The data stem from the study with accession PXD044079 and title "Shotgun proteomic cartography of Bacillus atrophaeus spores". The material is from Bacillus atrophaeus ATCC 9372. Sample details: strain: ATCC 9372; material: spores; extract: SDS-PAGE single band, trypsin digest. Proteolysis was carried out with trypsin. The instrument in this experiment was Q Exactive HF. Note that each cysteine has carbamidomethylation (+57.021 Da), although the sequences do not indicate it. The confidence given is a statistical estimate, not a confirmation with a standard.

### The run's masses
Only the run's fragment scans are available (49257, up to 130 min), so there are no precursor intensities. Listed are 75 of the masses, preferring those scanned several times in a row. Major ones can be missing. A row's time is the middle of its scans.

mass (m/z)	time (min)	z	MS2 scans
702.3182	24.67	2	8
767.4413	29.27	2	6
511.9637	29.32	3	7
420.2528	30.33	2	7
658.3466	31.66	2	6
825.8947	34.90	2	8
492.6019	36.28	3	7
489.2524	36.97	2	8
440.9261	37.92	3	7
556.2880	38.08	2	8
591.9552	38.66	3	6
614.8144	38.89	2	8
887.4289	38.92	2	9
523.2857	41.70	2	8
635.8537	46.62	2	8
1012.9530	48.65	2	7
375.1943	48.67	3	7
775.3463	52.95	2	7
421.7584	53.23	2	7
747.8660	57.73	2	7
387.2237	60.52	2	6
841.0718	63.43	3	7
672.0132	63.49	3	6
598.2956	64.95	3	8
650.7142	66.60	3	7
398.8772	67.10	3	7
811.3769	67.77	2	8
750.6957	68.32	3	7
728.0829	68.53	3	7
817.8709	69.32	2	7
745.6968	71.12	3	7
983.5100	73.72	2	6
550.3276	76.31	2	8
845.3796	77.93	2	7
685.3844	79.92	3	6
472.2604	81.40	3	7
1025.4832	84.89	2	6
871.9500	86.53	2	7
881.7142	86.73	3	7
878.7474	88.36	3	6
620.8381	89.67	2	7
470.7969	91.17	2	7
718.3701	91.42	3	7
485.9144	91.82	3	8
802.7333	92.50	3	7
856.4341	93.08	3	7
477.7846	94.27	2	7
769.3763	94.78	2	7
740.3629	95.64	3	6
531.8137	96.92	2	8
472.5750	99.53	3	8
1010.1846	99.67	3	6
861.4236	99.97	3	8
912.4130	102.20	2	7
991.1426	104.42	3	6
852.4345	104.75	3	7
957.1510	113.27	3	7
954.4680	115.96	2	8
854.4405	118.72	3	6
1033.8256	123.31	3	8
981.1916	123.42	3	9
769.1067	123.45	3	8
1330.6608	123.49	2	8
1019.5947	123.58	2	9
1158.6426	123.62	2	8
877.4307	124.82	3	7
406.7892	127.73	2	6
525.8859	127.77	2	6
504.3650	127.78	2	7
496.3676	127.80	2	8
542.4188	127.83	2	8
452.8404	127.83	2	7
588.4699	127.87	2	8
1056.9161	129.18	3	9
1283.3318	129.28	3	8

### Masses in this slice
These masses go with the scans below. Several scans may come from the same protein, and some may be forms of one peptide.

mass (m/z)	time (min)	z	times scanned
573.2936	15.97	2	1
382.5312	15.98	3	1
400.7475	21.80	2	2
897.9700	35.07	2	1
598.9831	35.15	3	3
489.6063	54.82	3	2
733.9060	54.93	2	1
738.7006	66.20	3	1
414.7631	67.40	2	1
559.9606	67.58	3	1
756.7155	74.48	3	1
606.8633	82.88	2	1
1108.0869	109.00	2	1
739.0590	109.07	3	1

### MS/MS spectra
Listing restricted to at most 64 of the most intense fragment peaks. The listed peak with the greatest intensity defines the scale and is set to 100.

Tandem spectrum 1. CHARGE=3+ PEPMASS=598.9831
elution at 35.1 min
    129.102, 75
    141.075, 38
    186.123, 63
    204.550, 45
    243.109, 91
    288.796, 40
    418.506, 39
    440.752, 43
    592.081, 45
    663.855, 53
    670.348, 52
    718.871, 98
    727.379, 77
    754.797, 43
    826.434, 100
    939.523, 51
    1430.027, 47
Top candidate: GANVQTGEVLGVKHEEK (confidence 90%)
Source protein: Methionyl-tRNA formyltransferase (fmt, A0ABM5LW81)
Matched peaks: y1-H2O at 129.10, b3 at 243.11, y5 at 670.35, y13-NH3++ at 718.87, y13++ at 727.38, y7 at 826.43, y8 at 939.52

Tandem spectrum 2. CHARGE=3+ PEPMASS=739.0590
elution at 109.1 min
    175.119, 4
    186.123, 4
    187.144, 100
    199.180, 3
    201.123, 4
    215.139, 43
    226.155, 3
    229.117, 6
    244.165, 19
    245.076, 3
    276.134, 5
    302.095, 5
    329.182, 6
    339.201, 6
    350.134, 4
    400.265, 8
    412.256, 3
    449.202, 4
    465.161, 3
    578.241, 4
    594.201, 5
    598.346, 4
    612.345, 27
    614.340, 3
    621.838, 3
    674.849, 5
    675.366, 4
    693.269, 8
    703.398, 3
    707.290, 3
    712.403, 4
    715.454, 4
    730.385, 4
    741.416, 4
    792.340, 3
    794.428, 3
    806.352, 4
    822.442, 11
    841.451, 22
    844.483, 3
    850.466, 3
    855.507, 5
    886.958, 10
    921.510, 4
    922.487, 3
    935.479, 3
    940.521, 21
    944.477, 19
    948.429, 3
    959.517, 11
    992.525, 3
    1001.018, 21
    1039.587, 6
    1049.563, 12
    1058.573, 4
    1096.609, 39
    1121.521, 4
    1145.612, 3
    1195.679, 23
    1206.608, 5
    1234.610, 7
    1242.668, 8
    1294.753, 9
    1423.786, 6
Top candidate: TLIDEGYEVVGVVTQPDRPK (confidence 99%)
Source protein: Methionyl-tRNA formyltransferase (fmt, A0ABM5LW81)
Matched peaks: a2 at 187.14, internal-VT at 201.12, b2 at 215.14, y2-H2O at 226.16, internal-ID at 229.12, y2 at 244.17, internal-DE at 245.08, internal-DEG at 302.10, internal-VTQ at 329.18, internal-EGY at 350.13, y3 at 400.27, internal-GYEV at 449.20, internal-DEGY at 465.16, y11++ at 598.35, y5 at 612.35, y13-H2O++ at 703.40, y13++ at 712.40, y15++ at 822.44, y7 at 841.45, y16++ at 886.96, y8 at 940.52, y17++ at 944.48, y18++ at 1001.02, y9 at 1039.59, y10 at 1096.61, y11 at 1195.68, y12 at 1294.75, y13 at 1423.79

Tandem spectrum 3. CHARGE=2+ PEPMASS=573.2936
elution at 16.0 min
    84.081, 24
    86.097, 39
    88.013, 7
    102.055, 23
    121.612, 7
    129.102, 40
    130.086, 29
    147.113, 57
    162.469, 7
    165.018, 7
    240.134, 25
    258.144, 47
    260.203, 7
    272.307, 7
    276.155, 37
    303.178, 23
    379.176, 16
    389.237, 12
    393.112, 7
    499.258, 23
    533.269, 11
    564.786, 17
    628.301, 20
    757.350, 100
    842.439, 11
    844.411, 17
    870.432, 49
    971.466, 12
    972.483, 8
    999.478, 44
Top candidate: VRQDEEIEK (confidence 99%)
Source protein: Methionyl-tRNA formyltransferase (fmt, A0ABM5LW81)
Matched peaks: K-NH3 immonium at 84.08, L/I immonium at 86.10, E immonium at 102.06, y1-H2O at 129.10, y1-NH3 at 130.09, y1 at 147.11, y2-H2O at 258.14, y2 at 276.16, b6++ at 379.18, y3 at 389.24, b4 at 499.26, precursor-NH3++ at 564.79, b5 at 628.30, b6 at 757.35, a7 at 842.44, b7 at 870.43, b8 at 999.48

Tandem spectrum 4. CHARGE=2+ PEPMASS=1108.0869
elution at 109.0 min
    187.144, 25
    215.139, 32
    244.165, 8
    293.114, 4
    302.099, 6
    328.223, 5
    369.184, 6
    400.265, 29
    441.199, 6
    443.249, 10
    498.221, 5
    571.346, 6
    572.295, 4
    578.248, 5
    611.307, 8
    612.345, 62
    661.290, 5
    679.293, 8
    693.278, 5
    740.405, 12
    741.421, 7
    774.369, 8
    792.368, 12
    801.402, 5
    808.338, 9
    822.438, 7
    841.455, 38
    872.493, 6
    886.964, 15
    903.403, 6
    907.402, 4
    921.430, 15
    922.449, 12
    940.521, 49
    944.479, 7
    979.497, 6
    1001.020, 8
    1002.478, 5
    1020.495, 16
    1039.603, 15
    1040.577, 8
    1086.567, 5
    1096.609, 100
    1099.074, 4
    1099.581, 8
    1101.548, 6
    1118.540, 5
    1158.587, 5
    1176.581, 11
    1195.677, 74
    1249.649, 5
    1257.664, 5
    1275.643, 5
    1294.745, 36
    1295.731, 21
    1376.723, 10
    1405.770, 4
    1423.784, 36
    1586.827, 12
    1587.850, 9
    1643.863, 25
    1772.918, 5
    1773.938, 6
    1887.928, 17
Same neutral mass as scan 2, at another charge and at about the same time. The peaks in common include scan 2's y10, y11, y12, y13, y15++, y16++, y17++ and y18++.
Top candidate: TLIDEGYEVVGVVTQPDRPK (confidence 99%)
Source protein: Methionyl-tRNA formyltransferase (fmt, A0ABM5LW81)
Matched peaks: a2 at 187.14, b2 at 215.14, y2 at 244.17, internal-YE at 293.11, internal-DEG at 302.10, b3 at 328.22, y3 at 400.27, b4 at 443.25, b5 at 572.30, b6-H2O at 611.31, y5 at 612.35, y6 at 740.41, b7-H2O at 774.37, b7 at 792.37, y15++ at 822.44, y7 at 841.46, y16++ at 886.96, b8-H2O at 903.40, b8 at 921.43, y8 at 940.52, y17++ at 944.48, y18++ at 1001.02, b9-H2O at 1002.48, b9 at 1020.50, y9 at 1039.60, y10 at 1096.61, precursor-H2O++ at 1099.07, precursor-NH3++ at 1099.58, b10-H2O at 1101.55, b11-H2O at 1158.59, b11 at 1176.58, y11 at 1195.68, b12 at 1275.64, y12 at 1294.75, y13-H2O at 1405.77, y13 at 1423.78, y14 at 1586.83, y15 at 1643.86, y16 at 1772.92, y17 at 1887.93

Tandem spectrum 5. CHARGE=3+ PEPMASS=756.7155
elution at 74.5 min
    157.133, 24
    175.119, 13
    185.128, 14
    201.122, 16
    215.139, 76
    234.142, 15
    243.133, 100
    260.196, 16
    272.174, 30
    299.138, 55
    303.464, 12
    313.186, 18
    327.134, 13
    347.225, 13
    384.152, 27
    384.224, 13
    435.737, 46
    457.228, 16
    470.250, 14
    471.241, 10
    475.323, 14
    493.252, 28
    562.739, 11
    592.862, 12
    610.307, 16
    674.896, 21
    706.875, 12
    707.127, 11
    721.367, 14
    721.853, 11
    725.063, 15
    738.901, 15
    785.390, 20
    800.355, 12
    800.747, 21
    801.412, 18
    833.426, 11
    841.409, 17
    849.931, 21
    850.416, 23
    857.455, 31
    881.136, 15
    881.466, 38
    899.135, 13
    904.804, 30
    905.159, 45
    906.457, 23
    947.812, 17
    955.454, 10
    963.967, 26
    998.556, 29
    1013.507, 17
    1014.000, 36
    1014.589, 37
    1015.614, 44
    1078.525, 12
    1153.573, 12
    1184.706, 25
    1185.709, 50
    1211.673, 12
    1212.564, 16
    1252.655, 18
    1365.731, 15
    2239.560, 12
Top candidate: IEVDIEENDNVGTLHDKLSK (confidence 99%)
Source protein: Methionyl-tRNA formyltransferase (fmt, A0ABM5LW81)
Matched peaks: a2 at 215.14, y2 at 234.14, b2 at 243.13, y3 at 347.23, b4 at 457.23, y4 at 475.32, y14++ at 785.39, y15-NH3++ at 841.41, y15++ at 849.93, y16++ at 906.46, y17-NH3++ at 955.45, y17++ at 963.97, y9 at 998.56, y18++ at 1013.51, y18++ isotope at 1014.00, y11 at 1211.67

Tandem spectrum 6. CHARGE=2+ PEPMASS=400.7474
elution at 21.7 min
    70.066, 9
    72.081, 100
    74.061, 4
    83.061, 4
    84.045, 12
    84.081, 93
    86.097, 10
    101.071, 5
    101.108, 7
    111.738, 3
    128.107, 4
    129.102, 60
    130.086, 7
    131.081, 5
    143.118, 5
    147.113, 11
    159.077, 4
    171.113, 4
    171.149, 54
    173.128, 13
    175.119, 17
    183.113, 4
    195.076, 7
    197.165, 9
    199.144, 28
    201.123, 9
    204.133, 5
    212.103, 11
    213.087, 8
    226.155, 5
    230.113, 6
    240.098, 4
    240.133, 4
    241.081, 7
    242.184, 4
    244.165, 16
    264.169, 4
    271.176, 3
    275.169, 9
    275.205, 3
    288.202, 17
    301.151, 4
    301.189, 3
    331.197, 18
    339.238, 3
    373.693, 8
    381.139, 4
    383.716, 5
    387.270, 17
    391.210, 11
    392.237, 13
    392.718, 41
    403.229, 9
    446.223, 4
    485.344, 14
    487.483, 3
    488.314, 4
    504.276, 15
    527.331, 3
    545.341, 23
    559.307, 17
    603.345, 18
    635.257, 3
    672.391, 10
Top candidate: KLLDSPK (confidence 90%)
Source protein: Methionyl-tRNA formyltransferase (fmt, A0ABM5LW81)
Matched peaks: P immonium at 70.07, K-NH3 immonium at 84.08, L/I immonium at 86.10, a1 at 101.11, y1-H2O at 129.10, y1-NH3 at 130.09, y1 at 147.11, y2-H2O at 226.16, b2 at 242.18, y2 at 244.17, y3 at 331.20, precursor-NH3++ at 392.24, y4 at 446.22, y5 at 559.31, y6 at 672.39

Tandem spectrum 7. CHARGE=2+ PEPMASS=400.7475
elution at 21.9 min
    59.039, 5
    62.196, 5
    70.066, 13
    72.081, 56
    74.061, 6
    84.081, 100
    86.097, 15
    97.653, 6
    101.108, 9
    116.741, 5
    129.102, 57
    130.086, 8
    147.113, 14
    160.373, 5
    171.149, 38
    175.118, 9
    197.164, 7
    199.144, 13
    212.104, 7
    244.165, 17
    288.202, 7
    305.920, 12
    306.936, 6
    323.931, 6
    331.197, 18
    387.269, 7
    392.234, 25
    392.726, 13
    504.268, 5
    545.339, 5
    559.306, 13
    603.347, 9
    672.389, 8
Same precursor as scan 6 and at about the same time. Recurring here: scan 6's y1, y2, y3, y5 and y6.
Top candidate: KLLDSPK (confidence 99%)
Source protein: Methionyl-tRNA formyltransferase (fmt, A0ABM5LW81)
Matched peaks: P immonium at 70.07, K-NH3 immonium at 84.08, L/I immonium at 86.10, a1 at 101.11, y1-H2O at 129.10, y1-NH3 at 130.09, y1 at 147.11, y2 at 244.17, y3 at 331.20, precursor-NH3++ at 392.23, y5 at 559.31, y6 at 672.39

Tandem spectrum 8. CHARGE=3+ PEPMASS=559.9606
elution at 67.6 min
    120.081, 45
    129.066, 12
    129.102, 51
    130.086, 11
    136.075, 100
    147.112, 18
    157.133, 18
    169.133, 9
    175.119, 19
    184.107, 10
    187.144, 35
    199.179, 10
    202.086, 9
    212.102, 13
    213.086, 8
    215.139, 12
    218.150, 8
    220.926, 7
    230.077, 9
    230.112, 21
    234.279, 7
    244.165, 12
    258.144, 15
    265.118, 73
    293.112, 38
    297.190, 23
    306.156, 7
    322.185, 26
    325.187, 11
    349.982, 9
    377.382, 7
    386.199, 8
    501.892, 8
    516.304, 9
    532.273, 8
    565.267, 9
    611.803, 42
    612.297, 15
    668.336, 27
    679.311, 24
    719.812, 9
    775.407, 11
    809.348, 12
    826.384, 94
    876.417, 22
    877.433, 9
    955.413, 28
Top candidate: GATIISMKNDMIQQK (confidence 90%)
Source protein: YpjC (BATR1942_09120, A0ABM5LXT5)
Matched peaks: b2 at 129.07, y1-H2O at 129.10, y1-NH3 at 130.09, y1 at 147.11, b3-H2O at 212.10, b3 at 230.11, y2-NH3 at 258.14, b4-H2O at 325.19, y3-NH3 at 386.20, y10++ at 611.80, y11++ at 668.34, y13++ at 775.41, y7 at 876.42

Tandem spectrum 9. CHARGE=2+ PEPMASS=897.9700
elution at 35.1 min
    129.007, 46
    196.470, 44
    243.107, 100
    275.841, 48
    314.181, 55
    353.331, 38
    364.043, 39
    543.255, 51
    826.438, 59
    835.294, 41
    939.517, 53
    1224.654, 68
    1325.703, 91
Same neutral mass as scan 1, at another charge and at about the same time. Shared peaks include that scan's b3, y7 and y8.
Top candidate: GANVQTGEVLGVKHEEK (confidence 90%)
Source protein: Methionyl-tRNA formyltransferase (fmt, A0ABM5LW81)
Matched peaks: b3 at 243.11, y7 at 826.44, y8 at 939.52, y11 at 1224.65, y12 at 1325.70

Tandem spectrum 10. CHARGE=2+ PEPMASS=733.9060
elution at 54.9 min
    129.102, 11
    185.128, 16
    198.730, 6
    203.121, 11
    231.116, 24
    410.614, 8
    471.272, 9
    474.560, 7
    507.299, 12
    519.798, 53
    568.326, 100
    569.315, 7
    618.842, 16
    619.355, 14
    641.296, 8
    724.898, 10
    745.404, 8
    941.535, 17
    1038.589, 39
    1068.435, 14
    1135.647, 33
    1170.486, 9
Top candidate: VMTPPPVKEEALR (confidence 90%)
Source protein: Methionyl-tRNA formyltransferase (fmt, A0ABM5LW81)
Matched peaks: internal-AL at 185.13, a2 at 203.12, b2 at 231.12, y8++ at 471.27, y9++ at 519.80, y10++ at 568.33, y11++ at 618.84, precursor-H2O++ at 724.90, y8 at 941.54, y9 at 1038.59, y10 at 1135.65

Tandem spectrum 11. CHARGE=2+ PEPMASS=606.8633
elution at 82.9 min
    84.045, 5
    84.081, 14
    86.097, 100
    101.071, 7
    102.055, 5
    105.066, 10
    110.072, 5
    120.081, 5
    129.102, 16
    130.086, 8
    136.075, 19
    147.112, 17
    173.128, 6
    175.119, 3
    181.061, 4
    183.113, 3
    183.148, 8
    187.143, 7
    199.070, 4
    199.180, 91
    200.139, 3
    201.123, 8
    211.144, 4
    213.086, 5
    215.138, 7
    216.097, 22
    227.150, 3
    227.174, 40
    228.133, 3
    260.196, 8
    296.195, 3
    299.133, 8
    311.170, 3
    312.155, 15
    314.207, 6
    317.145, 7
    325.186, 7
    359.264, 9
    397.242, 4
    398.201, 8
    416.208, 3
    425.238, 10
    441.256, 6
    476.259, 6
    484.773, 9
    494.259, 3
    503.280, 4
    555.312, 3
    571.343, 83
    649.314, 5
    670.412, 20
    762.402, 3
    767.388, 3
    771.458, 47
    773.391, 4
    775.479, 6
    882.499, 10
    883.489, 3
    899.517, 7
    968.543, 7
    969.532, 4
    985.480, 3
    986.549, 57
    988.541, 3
Top candidate: LLSQTVPDVIK (confidence 99%)
Source protein: Methionyl-tRNA formyltransferase (fmt, A0ABM5LW81)
Matched peaks: Q-NH3 immonium at 84.05, K-NH3 immonium at 84.08, L/I immonium at 86.10, Q immonium at 101.07, y1-H2O at 129.10, y1-NH3 at 130.09, y1 at 147.11, internal-LS-CO at 173.13, internal-LS-H2O at 183.11, a2 at 199.18, internal-LS at 201.12, internal-PD at 213.09, internal-SQ at 216.10, b2 at 227.17, y2 at 260.20, b3-H2O at 296.20, internal-SQT-H2O at 299.13, internal-VPD at 312.16, b3 at 314.21, internal-SQT at 317.15, y3 at 359.26, b4-NH3 at 425.24, y8-H2O++ at 441.26, y9-H2O++ at 484.77, y5 at 571.34, y6 at 670.41, y7 at 771.46, y8 at 899.52, y9-H2O at 968.54, y9 at 986.55

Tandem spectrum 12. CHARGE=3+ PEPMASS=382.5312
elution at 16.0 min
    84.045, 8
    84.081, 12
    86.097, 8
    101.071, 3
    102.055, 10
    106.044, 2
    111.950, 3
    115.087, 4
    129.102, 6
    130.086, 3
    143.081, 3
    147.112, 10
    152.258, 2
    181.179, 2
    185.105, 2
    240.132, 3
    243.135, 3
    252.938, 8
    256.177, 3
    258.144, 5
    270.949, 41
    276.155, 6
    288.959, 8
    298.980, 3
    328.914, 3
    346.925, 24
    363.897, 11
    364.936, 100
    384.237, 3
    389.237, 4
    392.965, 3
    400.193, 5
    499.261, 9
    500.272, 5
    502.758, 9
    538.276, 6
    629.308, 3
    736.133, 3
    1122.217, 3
Same neutral mass as scan 3, at another charge and at about the same time. Recurring here: that scan's b4, y1, y2 and y3.
Top candidate: VRQDEEIEK (confidence 99%)
Source protein: Methionyl-tRNA formyltransferase (fmt, A0ABM5LW81)
Matched peaks: E-H2O immonium at 84.05, K-NH3 immonium at 84.08, L/I immonium at 86.10, Q immonium at 101.07, E immonium at 102.06, y1-H2O at 129.10, y1-NH3 at 130.09, y1 at 147.11, b2 at 256.18, y2-H2O at 258.14, y2 at 276.16, b3 at 384.24, y3 at 389.24, b4 at 499.26, y4-H2O at 500.27, y5-H2O at 629.31

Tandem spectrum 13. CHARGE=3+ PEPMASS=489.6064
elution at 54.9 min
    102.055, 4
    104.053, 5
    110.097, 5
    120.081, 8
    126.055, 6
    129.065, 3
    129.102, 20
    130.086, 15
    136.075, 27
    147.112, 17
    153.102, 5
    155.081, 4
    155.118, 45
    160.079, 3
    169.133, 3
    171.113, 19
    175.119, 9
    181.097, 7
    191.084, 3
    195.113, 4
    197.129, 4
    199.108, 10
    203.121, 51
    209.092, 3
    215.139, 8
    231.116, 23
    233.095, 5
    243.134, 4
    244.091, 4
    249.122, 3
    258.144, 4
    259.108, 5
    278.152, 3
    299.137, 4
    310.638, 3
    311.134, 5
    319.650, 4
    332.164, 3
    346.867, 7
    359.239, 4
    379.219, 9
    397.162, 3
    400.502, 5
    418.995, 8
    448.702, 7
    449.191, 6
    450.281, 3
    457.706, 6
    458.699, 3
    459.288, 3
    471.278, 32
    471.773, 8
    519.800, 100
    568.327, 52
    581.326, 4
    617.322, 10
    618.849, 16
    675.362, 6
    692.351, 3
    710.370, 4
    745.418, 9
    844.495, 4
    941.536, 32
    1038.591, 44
The same neutral mass as scan 10, in a different charge state and at about the same time. The peaks in common include scan 10's b2, y8, y8++, y9, y9++, y10++ and y11++.
Top candidate: VMTPPPVKEEALR (confidence 99%)
Source protein: Methionyl-tRNA formyltransferase (fmt, A0ABM5LW81)
Matched peaks: E immonium at 102.06, M immonium at 104.05, internal-PV-CO at 169.13, internal-TP-CO at 171.11, y1 at 175.12, internal-TP-H2O at 181.10, internal-PP at 195.11, internal-PV at 197.13, internal-TP at 199.11, a2 at 203.12, b2 at 231.12, internal-MT at 233.10, internal-KE at 258.14, b3 at 332.16, y3 at 359.24, y10+++ at 379.22, y8++ at 471.28, y9++ at 519.80, y10++ at 568.33, y5 at 617.32, y11++ at 618.85, y12-H2O++ at 675.36, y6 at 745.42, y7 at 844.50, y8 at 941.54, y9 at 1038.59

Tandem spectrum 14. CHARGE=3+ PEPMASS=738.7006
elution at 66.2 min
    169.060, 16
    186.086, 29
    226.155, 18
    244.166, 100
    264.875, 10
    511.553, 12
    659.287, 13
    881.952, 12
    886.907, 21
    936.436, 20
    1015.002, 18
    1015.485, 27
Top candidate: GQGSYTKEDRDVLYCVVPK (confidence 60%); another sequence or form (confidence 40%)
Source protein: YpjC (BATR1942_09120, A0ABM5LXT5), if the peptide is right
Matched peaks: b2-NH3 at 169.06, b2 at 186.09, y2-H2O at 226.16, y2 at 244.17, b15++ at 886.91, b16++ at 936.44, y17++ at 1015.00

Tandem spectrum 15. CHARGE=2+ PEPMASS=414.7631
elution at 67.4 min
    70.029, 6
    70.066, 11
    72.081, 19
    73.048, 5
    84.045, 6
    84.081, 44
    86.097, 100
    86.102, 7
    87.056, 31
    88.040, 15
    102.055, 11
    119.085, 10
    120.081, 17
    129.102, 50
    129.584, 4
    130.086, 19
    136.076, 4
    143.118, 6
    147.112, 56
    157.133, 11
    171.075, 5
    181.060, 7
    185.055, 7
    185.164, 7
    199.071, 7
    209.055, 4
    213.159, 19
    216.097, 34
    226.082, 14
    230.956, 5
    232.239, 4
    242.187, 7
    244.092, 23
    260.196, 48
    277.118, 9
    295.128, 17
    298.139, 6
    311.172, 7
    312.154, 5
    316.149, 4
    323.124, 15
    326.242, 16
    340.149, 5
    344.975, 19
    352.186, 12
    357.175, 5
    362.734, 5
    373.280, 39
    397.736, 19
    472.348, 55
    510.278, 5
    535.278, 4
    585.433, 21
Top candidate: NEIVLLK (confidence 99%)
Source protein: YpjC (BATR1942_09120, A0ABM5LXT5)
Matched peaks: V immonium at 72.08, E-H2O immonium at 84.05, K-NH3 immonium at 84.08, L/I immonium at 86.10, a1 at 87.06, E immonium at 102.06, y1-H2O at 129.10, y1-NH3 at 130.09, y1 at 147.11, internal-IV-CO at 185.16, internal-IV at 213.16, a2 at 216.10, b2-H2O at 226.08, y2-H2O at 242.19, b2 at 244.09, y2 at 260.20, internal-IVL at 326.24, b3-NH3 at 340.15, b3 at 357.18, y3 at 373.28, y4 at 472.35, y5 at 585.43

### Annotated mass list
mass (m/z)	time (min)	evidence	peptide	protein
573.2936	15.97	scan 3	VRQDEEIEK	fmt
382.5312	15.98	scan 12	VRQDEEIEK	fmt
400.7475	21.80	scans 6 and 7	KLLDSPK	fmt
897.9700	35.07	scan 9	GANVQTGEVLGVKHEEK	fmt
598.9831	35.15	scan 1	GANVQTGEVLGVKHEEK	fmt
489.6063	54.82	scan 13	VMTPPPVKEEALR	fmt
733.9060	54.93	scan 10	VMTPPPVKEEALR	fmt
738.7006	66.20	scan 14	GQGSYTKEDRDVLYCVVPK (uncertain)	YpjC (A0ABM5LXT5), if the peptide is right
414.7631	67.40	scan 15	NEIVLLK	YpjC (A0ABM5LXT5)
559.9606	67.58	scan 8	GATIISMKNDMIQQK	YpjC (A0ABM5LXT5)
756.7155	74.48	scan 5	IEVDIEENDNVGTLHDKLSK	fmt
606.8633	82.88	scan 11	LLSQTVPDVIK	fmt
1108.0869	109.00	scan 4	TLIDEGYEVVGVVTQPDRPK	fmt
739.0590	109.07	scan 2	TLIDEGYEVVGVVTQPDRPK	fmt

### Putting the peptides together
- Scans 1, 2, 3, 4, 5, 6, 7, 9, 10, 11, 12 and 13: 7 peptides of Methionyl-tRNA formyltransferase (fmt, A0ABM5LW81). These scans cover residues 19-38, 43-55, 66-74, 95-101, 152-171, 176-186 and 301-317 of its 317 residues.
- Scans 8 and 15: 2 peptides of YpjC (BATR1942_09120, A0ABM5LXT5). These scans cover residues 201-215 and 248-254 of its 290 residues. Scan 14 may belong here too.